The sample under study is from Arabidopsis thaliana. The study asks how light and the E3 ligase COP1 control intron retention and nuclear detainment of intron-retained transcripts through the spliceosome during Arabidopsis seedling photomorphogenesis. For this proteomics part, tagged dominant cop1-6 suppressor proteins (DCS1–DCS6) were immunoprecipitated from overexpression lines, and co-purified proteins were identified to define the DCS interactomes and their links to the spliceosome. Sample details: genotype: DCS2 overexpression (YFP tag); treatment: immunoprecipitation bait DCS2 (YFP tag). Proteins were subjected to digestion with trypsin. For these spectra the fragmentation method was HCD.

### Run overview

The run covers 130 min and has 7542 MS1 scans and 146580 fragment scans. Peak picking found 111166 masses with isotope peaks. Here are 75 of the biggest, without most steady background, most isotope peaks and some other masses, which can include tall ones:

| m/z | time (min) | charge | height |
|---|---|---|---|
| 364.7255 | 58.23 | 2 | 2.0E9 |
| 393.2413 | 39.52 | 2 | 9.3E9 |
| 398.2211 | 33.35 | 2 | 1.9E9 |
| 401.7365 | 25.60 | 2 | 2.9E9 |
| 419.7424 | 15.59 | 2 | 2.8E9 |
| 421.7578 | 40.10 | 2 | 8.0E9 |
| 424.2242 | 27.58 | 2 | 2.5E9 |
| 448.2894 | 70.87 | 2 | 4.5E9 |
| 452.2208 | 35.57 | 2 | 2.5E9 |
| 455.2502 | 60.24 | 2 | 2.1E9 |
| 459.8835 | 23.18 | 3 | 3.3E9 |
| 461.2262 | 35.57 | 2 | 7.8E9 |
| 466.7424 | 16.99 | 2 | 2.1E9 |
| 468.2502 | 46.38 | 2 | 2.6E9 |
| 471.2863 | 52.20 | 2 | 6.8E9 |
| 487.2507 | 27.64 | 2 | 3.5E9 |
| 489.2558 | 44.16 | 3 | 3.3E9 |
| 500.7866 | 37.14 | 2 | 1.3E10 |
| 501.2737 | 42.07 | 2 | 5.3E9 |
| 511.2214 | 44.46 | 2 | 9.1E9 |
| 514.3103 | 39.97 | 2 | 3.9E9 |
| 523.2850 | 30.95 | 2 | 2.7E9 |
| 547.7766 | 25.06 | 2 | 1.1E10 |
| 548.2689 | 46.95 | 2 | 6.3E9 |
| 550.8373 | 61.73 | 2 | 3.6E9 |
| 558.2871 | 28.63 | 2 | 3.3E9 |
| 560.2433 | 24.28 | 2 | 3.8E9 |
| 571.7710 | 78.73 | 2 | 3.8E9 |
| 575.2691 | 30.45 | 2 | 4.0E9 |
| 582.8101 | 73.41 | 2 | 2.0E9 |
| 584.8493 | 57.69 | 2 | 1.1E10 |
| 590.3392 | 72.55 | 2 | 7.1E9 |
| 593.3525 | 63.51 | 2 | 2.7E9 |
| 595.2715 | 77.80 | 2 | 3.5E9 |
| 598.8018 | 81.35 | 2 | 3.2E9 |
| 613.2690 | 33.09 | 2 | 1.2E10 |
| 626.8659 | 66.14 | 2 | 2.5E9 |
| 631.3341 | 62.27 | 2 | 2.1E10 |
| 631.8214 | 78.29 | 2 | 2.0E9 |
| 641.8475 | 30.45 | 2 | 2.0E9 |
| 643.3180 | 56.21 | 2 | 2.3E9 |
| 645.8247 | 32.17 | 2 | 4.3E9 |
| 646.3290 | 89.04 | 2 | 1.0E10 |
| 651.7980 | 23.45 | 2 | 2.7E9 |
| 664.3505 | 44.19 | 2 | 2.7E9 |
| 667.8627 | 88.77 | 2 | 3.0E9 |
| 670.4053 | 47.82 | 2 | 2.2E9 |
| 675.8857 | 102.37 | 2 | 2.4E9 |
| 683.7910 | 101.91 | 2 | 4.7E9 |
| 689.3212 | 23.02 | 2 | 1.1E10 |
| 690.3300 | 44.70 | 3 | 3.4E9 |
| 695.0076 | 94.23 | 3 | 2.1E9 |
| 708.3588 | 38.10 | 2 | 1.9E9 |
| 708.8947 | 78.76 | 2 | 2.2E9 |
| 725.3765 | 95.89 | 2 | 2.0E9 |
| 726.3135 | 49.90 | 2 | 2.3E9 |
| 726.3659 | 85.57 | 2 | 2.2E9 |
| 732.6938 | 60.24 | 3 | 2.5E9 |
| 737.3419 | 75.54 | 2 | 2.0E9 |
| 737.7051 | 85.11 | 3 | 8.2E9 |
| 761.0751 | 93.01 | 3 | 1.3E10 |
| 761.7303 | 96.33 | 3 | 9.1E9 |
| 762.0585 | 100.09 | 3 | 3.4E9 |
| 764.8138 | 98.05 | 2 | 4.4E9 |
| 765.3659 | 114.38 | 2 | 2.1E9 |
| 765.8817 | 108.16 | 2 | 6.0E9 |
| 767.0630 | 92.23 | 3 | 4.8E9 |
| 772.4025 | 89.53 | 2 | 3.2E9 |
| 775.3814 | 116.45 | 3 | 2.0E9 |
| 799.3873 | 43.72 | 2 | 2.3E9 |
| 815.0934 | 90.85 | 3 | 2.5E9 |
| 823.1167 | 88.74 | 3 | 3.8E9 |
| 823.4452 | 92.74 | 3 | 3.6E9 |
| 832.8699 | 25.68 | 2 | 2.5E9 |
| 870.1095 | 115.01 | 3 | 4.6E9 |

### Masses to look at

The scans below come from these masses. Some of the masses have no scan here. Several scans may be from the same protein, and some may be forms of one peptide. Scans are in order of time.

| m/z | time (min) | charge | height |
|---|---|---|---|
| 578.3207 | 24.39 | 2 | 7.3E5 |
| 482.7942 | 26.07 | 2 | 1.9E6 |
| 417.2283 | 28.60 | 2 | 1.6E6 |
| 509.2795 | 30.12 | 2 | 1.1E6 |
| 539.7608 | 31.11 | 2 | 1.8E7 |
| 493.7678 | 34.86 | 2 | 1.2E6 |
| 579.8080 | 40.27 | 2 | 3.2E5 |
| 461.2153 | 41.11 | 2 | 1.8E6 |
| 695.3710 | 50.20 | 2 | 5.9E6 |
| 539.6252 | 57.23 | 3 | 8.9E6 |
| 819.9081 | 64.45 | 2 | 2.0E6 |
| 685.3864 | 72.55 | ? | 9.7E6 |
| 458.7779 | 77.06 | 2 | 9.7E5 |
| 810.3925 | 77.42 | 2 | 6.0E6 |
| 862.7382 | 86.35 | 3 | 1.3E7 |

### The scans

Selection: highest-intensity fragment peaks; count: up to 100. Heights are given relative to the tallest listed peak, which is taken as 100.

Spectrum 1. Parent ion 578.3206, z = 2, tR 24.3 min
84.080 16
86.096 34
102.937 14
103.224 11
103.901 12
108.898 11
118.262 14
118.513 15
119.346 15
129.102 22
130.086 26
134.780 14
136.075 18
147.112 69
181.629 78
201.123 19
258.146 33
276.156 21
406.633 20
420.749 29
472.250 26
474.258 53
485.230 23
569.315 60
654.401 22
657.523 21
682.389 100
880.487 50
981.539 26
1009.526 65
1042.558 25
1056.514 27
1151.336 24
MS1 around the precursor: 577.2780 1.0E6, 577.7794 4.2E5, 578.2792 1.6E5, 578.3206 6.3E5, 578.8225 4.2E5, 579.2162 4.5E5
Sequence: ISDRPLPTEK (confidence 99%)
Peak assignments: 84.080 immonium K-NH3, 86.096 immonium L/I, 129.102 y1-H2O, 130.086 y1-NH3, 147.112 y1, 201.123 b2, 258.146 y2-H2O, 276.156 y2, 420.749 y7^2+, 472.250 b4, 474.258 y4, 682.389 b6, 880.487 b8, 981.539 a9, 1009.526 b9, 1042.558 y9

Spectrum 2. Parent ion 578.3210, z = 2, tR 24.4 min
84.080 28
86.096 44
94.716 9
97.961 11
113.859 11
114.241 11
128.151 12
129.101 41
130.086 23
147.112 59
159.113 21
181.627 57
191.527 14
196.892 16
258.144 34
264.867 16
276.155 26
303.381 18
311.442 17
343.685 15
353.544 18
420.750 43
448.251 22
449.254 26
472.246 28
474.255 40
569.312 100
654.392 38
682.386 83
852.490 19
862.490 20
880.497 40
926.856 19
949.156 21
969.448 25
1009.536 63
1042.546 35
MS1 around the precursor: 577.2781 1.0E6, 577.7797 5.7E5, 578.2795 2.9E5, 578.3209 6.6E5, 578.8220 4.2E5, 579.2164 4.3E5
Same precursor as scan 1 and at about the same time. Recurring here: that scan's b6, b8, b9, y1, y2, y4, y7^2+ and y9.
Sequence: ISDRPLPTEK (confidence 99%)
Peak assignments: 84.080 immonium K-NH3, 86.096 immonium L/I, 129.101 y1-H2O, 130.086 y1-NH3, 147.112 y1, 258.144 y2-H2O, 276.155 y2, 420.750 y7^2+, 472.246 b4, 474.255 y4, 569.312 b5, 654.392 a6, 682.386 b6, 852.490 a8, 862.490 b8-H2O, 880.497 b8, 1009.536 b9, 1042.546 y9

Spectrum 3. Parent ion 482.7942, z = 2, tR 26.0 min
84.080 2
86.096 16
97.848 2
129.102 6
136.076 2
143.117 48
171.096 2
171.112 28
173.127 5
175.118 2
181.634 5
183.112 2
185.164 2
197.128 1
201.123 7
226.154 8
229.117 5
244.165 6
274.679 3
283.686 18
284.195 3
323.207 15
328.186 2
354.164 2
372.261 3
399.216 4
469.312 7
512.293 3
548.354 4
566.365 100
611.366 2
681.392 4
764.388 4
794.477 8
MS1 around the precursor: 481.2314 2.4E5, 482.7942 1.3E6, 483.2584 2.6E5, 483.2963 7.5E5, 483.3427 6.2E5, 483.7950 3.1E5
Sequence: AVLDPPKPK (confidence 99%)
Peak assignments: 84.080 immonium K-NH3, 86.096 immonium L/I, 129.102 y1-H2O, 143.117 a2, 171.112 b2, 201.123 internal-LD-CO, 226.154 y2-H2O, 229.117 internal-LD, 244.165 y2, 283.686 y5^2+, 284.195 b3, 323.207 internal-PPK, 328.186 internal-VLD, 372.261 y3, 469.312 y4, 566.365 y5, 681.392 y6, 794.477 y7

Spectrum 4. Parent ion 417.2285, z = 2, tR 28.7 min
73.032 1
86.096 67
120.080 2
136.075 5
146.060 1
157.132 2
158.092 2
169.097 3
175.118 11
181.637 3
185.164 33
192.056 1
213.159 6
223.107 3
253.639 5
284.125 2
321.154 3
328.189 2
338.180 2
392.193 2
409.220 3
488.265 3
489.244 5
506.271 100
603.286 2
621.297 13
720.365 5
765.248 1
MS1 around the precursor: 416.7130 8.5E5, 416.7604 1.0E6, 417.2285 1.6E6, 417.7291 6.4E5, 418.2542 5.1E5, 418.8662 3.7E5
Sequence: IVDPAYR (confidence 99%)
Peak assignments: 86.096 immonium L/I, 136.075 immonium Y, 158.092 y1-NH3, 169.097 internal-PA, 175.118 y1, 185.164 a2, 213.159 b2, 253.639 y4^2+, 284.125 internal-DPA, 321.154 y2-NH3, 328.189 b3, 338.180 y2, 392.193 y3-NH3, 409.220 y3, 489.244 y4-NH3, 506.271 y4, 603.286 y5-H2O, 621.297 y5, 720.365 y6

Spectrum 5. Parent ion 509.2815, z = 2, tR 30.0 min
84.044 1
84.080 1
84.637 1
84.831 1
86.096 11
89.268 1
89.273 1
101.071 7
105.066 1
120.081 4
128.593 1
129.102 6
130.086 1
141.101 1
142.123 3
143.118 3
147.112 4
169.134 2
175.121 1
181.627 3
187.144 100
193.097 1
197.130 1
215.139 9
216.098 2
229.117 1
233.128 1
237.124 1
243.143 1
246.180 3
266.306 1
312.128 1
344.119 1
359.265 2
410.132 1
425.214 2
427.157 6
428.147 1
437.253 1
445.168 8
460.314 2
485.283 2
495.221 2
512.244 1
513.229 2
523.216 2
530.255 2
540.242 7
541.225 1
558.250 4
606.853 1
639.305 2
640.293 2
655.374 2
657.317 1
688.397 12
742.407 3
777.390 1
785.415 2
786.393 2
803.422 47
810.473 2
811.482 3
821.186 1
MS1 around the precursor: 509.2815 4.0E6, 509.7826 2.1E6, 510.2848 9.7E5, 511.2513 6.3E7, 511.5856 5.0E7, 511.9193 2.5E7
Sequence: TIDGGNTIVK (confidence 99%)
Peak assignments: 84.080 immonium K-NH3, 86.096 immonium L/I, 129.102 y1-H2O, 130.086 y1-NH3, 147.112 y1, 187.144 a2, 197.130 b2-H2O, 215.139 b2, 216.098 internal-NT, 229.117 internal-ID, 246.180 y2, 344.119 internal-DGGN, 359.265 y3, 460.314 y4, 530.255 a6, 540.242 b6-H2O, 541.225 b6-NH3, 558.250 b6, 688.397 y7, 785.415 y8-H2O, 786.393 y8-NH3, 803.422 y8

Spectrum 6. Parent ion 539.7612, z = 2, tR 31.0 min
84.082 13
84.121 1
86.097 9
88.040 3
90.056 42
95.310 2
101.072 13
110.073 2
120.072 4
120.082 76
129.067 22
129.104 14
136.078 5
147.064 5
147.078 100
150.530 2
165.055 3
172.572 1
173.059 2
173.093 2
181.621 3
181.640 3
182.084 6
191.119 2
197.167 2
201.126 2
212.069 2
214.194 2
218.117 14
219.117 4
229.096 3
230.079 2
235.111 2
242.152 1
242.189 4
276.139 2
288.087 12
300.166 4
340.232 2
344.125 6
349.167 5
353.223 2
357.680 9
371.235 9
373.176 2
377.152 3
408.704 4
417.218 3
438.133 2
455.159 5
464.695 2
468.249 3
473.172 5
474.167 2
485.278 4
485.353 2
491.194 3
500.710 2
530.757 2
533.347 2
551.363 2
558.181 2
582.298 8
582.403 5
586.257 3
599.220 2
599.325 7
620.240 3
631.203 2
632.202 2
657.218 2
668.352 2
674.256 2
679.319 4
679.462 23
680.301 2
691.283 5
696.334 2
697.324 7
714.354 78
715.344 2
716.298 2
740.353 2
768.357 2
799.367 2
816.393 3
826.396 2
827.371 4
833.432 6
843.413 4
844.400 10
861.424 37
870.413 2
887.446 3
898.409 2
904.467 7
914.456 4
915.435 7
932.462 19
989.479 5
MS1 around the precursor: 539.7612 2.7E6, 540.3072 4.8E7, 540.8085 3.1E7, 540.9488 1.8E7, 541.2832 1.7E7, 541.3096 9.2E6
Sequence: KLENNDFAGA (confidence 99%)
Peak assignments: 84.082 immonium K-NH3, 86.097 immonium L/I, 88.040 immonium D, 90.056 y1, 120.082 immonium F, 129.067 y2-H2O, 147.078 y2, 191.119 internal-FA-CO, 214.194 a2, 218.117 y3, 219.117 internal-FA, 229.096 internal-NN, 230.079 internal-ND, 242.189 b2, 276.139 internal-FAG, 300.166 b5^2+, 344.125 internal-NND, 349.167 b6-NH3^2+, 353.223 b3-H2O, 357.680 b6^2+, 371.235 b3, 377.152 internal-NDF, 468.249 b4-NH3, 473.172 internal-ENND, 485.278 b4, 491.194 internal-NNDF, 582.298 b5-NH3, 599.325 b5, 691.283 y7-NH3, 697.324 b6-NH3, 714.354 b6, 833.432 a7, 843.413 b7-H2O, 844.400 b7-NH3, 861.424 b7, 904.467 a8, 914.456 b8-H2O, 915.435 b8-NH3, 932.462 b8, 989.479 b9

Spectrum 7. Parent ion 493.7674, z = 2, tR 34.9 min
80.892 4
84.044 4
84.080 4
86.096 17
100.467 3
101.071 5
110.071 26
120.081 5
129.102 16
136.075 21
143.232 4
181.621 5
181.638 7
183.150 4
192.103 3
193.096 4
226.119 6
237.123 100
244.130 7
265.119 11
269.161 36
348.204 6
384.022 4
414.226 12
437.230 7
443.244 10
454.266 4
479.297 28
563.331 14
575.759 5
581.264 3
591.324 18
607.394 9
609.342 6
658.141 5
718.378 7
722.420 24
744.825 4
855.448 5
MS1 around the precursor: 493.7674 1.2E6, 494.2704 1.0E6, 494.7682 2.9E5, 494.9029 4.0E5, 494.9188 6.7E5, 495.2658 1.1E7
Sequence: TYDKPIHI (confidence 99%)
Peak assignments: 84.080 immonium K-NH3, 86.096 immonium L/I, 110.071 immonium H, 136.075 immonium Y, 237.123 a2, 244.130 internal-DK, 265.119 b2, 269.161 y2, 348.204 internal-PIH, 443.244 y7^2+, 454.266 internal-DKPI, 479.297 y4, 607.394 y5, 718.378 b6, 722.420 y6

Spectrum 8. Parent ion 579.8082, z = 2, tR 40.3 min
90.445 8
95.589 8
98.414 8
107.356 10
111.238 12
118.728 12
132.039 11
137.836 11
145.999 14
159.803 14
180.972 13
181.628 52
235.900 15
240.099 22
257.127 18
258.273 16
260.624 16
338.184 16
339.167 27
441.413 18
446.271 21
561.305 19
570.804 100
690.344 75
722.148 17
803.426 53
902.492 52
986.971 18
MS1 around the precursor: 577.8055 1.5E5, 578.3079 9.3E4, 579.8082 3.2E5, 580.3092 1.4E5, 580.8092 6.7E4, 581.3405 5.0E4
Sequence: QQVIEDASLR (confidence 99%)
Peak assignments: 240.099 b2-NH3, 257.127 b2, 338.184 b3-H2O, 339.167 b3-NH3, 446.271 y4, 561.305 y5, 570.804 precursor-H2O^2+, 690.344 y6, 803.426 y7, 902.492 y8

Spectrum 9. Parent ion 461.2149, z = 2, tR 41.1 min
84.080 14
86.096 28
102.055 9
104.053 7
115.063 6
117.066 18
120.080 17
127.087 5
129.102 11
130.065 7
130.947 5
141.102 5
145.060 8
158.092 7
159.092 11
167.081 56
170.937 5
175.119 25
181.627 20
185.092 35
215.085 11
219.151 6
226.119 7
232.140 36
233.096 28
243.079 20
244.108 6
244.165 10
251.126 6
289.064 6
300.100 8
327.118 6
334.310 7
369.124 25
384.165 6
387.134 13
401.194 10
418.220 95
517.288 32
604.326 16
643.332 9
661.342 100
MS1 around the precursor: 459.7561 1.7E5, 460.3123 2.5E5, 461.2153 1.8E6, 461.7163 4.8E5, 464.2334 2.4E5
Sequence: EMGSVWGR (confidence 99%)
Peak assignments: 102.055 a1, 104.053 immonium M, 117.066 internal-GS-CO, 145.060 internal-GS, 158.092 y1-NH3, 159.092 immonium W, 175.119 y1, 232.140 y2, 233.096 a2, 243.079 b2-H2O, 244.108 internal-WG, 300.100 b3-H2O, 387.134 b4-H2O, 401.194 y3-NH3, 418.220 y3, 517.288 y4, 604.326 y5, 643.332 y6-H2O, 661.342 y6

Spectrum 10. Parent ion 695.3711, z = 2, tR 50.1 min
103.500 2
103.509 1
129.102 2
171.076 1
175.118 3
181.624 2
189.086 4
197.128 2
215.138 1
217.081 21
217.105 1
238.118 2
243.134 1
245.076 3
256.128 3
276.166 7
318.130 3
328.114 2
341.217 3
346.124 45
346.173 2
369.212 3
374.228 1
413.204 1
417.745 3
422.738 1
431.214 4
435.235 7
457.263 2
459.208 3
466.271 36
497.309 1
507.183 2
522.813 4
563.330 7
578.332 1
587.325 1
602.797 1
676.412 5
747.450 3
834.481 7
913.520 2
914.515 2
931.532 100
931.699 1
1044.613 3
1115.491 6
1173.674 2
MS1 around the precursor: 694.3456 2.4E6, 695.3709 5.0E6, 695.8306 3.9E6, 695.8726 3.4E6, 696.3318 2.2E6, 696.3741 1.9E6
Sequence: TDEIPSAIKPYR (confidence 99%)
Peak assignments: 175.118 y1, 189.086 a2, 215.138 internal-EI-CO, 217.081 b2, 238.118 internal-PSA-H2O, 243.134 internal-EI, 245.076 internal-DE, 256.128 internal-PSA, 318.130 a3, 328.114 b3-H2O, 346.124 b3, 369.212 internal-IPSA, 374.228 y6^2+, 417.745 y7^2+, 431.214 a4, 435.235 y3, 457.263 y8-H2O^2+, 459.208 b4, 466.271 y8^2+, 497.309 internal-PSAIK, 522.813 y9^2+, 563.330 y4, 578.332 y10-H2O^2+, 676.412 y5, 747.450 y6, 834.481 y7, 913.520 y8-H2O, 914.515 y8-NH3, 931.532 y8, 1044.613 y9

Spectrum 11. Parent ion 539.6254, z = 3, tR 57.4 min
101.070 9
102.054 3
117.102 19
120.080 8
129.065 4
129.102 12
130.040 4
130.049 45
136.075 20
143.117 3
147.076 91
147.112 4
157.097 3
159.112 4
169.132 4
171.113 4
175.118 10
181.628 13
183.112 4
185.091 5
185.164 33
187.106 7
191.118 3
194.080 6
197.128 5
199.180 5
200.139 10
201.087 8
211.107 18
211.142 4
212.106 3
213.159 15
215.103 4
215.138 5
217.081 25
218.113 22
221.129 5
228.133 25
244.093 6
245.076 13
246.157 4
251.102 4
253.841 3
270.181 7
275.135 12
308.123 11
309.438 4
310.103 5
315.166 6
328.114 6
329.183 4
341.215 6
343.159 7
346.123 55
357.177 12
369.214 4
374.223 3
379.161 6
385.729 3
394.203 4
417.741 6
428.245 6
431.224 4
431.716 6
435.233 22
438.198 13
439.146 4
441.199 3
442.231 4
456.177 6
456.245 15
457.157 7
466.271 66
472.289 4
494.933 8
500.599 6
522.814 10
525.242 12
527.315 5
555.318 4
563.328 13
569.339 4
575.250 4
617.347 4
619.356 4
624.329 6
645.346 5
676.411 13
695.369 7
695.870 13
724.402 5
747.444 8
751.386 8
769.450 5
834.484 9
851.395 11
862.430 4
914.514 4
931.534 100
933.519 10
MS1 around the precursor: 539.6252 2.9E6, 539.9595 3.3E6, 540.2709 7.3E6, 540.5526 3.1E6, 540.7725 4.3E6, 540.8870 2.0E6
Compared with scan 10, the neutral mass is about 227.13 Da heavier. The peaks in common include that scan's y5, y6, y6^2+, y7, y7^2+, y8, y8^2+ and y9^2+.
Sequence: VQTDEIPSAIKPYR (confidence 99%)
Peak assignments: 101.070 immonium Q, 102.054 immonium E, 136.075 immonium Y, 175.118 y1, 200.139 a2, 211.107 b2-NH3, 228.133 b2, 328.114 internal-TDE-H2O, 329.183 b3, 346.123 internal-TDE, 369.214 internal-IPSA, 374.223 y6^2+, 417.741 y7^2+, 435.233 y3, 466.271 y8^2+, 522.814 y9^2+, 563.328 y4, 676.411 y5, 695.369 y12^2+, 747.444 y6, 834.484 y7, 914.514 y8-NH3, 931.534 y8

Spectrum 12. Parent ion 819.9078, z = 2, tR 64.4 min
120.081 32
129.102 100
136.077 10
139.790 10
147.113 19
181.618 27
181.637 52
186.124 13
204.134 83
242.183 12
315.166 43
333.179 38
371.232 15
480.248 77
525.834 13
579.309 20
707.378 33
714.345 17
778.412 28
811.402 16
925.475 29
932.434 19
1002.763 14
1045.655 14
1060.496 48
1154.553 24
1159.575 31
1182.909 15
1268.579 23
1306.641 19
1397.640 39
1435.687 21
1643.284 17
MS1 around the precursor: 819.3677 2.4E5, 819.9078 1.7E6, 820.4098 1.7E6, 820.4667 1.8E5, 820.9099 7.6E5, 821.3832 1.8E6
Relative to scan 6, the neutral mass is about 560.29 Da heavier. Shared peaks include that scan's b2, b3 and b6. Shifted by that mass: that scan's y2 to 707.378 (y7 here), y3 to 778.412 (y8 here).
Sequence: KLENNDFAGAVFEGK (confidence 99%)
Peak assignments: 120.081 immonium F, 129.102 y1-H2O, 147.113 y1, 186.124 y2-H2O, 204.134 y2, 242.183 b2, 315.166 y3-H2O, 333.179 y3, 371.232 b3, 480.248 y4, 579.309 y5, 707.378 y7, 714.345 b6, 778.412 y8, 811.402 precursor-NH3^2+, 925.475 y9, 932.434 b8, 1060.496 b10, 1154.553 y11, 1159.575 b11, 1268.579 y12, 1306.641 b12, 1397.640 y13, 1435.687 b13

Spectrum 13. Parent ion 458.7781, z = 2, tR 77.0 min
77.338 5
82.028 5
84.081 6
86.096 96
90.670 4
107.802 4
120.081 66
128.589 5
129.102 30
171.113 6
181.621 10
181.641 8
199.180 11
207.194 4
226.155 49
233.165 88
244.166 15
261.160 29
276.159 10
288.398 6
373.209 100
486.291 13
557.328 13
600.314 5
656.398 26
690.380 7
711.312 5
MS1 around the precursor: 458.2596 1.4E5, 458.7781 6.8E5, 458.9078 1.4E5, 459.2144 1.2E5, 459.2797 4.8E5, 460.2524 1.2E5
Sequence: FIVALPKE (confidence 99%)
Peak assignments: 84.081 immonium K-NH3, 86.096 immonium L/I, 120.081 immonium F, 171.113 internal-VA, 226.155 internal-PK, 233.165 a2, 261.160 b2, 276.159 y2, 373.209 y3, 486.291 y4, 557.328 y5, 656.398 y6

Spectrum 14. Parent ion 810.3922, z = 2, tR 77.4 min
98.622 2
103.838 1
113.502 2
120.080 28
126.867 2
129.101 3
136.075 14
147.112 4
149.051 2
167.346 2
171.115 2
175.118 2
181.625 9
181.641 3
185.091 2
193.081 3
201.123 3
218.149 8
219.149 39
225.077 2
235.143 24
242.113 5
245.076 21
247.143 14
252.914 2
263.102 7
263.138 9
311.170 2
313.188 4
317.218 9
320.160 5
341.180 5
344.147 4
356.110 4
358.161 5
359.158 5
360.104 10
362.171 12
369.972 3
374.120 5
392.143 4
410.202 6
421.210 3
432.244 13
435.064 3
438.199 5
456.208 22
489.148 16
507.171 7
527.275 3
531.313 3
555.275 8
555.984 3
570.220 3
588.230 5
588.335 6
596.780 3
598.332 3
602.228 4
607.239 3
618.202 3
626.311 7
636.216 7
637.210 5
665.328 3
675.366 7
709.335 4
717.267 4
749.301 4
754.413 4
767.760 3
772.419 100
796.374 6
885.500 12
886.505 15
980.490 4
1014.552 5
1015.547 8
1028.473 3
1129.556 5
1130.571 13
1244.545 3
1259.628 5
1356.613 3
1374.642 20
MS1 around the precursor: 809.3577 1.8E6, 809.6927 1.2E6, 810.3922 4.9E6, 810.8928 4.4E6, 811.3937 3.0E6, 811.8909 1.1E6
Sequence: VFDEDEIPSGVDVAK (confidence 99%)
Peak assignments: 120.080 immonium F, 129.101 y1-H2O, 147.112 y1, 185.091 internal-PS, 201.123 y2-NH3, 218.149 y2, 219.149 a2, 242.113 internal-PSG, 245.076 internal-DE, 247.143 b2, 263.102 internal-FD, 317.218 y3, 341.180 internal-PSGV, 356.110 internal-EDE-H2O, 358.161 internal-DEI, 359.158 internal-SGVD, 360.104 internal-DED, 362.171 b3, 374.120 internal-EDE, 392.143 internal-FDE, 432.244 y4, 456.208 internal-PSGVD, 489.148 internal-DEDE, 507.171 internal-FDED, 531.313 y5, 555.275 internal-PSGVDV, 588.230 b5-H2O, 588.335 y6, 675.366 y7, 717.267 b6-H2O, 754.413 y8-H2O, 772.419 y8, 885.500 y9, 1014.552 y10, 1356.613 y13-NH3

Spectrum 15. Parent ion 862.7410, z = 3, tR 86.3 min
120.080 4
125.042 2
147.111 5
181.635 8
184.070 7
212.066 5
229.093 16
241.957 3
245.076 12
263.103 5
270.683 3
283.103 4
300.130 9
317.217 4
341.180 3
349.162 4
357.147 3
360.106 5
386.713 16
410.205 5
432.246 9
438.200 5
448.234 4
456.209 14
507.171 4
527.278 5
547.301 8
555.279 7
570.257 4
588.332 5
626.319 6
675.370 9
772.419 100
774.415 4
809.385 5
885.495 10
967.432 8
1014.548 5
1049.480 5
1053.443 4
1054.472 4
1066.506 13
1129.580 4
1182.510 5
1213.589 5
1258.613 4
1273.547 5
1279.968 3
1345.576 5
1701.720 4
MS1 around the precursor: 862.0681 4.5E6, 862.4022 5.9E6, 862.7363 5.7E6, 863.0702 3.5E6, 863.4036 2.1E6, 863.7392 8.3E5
Against scan 14, this peptide measures about 966.43 Da heavier. Shared peaks include scan 14's y1, y3, y4, y6, y7, y8, y9 and y10. Shifted by that mass: that scan's b2 to 1213.589 (b11 here).
Sequence: NNAGYPHNVVFDEDEIPSGVDVAK (confidence 99%)
Peak assignments: 120.080 immonium F, 147.111 y1, 212.066 b2-NH3, 229.093 b2, 245.076 internal-DE, 263.103 internal-FD, 283.103 b3-NH3, 300.130 b3, 317.217 y3, 341.180 internal-PSGV, 349.162 internal-PHN, 357.147 b4, 360.106 internal-DED, 386.713 y8^2+, 432.246 y4, 456.209 internal-PSGVD, 507.171 internal-FDED, 547.301 internal-PHNVV, 555.279 internal-PSGVDV, 588.332 y6, 675.370 y7, 772.419 y8, 885.495 y9, 967.432 b9, 1014.548 y10, 1049.480 b10-NH3, 1066.506 b10, 1129.580 y11, 1213.589 b11, 1258.613 y12, 1701.720 b15

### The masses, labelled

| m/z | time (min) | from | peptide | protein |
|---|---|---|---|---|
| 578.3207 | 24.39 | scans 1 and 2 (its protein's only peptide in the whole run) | ISDRPLPTEK | POLIB (rests on one peptide) |
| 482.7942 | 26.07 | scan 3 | AVLDPPKPK | RPL1 |
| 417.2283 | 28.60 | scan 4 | IVDPAYR | hypothetical protein (A0A7G2F972) |
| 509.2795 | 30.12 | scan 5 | TIDGGNTIVK | LPD1 |
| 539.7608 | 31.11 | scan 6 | KLENNDFAGA | RPL10 |
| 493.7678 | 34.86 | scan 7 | TYDKPIHI | LPD1 |
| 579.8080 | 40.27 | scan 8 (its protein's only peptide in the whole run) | QQVIEDASLR | CCZ1A (rests on one peptide) |
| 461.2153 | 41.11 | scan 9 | EMGSVWGR | LPD1 (or a close relative) |
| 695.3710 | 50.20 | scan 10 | TDEIPSAIKPYR | RPL10 |
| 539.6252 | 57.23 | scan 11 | VQTDEIPSAIKPYR | RPL10 |
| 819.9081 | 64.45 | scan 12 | KLENNDFAGAVFEGK | RPL10 |
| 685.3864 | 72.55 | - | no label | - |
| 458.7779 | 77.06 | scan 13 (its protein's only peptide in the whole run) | FIVALPKE | At5g02890 (Q9LYZ6) (rests on one peptide) |
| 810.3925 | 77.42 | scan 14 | VFDEDEIPSGVDVAK | DRT112 |
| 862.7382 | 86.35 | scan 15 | NNAGYPHNVVFDEDEIPSGVDVAK | DRT112 |

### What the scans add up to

- Scans 5, 7 and 9: 3 peptides of Dihydrolipoyl dehydrogenase 1, mitochondrial (LPD1, Q9M5K3). These scans cover residues 167-176, 228-235 and 500-507 of its 507 residues. 1 of the peptides could also come from a close relative.
- Scans 6, 10, 11 and 12: 4 peptides of Large ribosomal subunit protein uL10c (RPL10, Q9FY50). These scans cover residues 124-137 and 144-158 of its 220 residues.
- Scans 14 and 15: 2 peptides of Plastocyanin major isoform, chloroplastic (DRT112, P42699). These scans cover residues 99-122 of its 167 residues.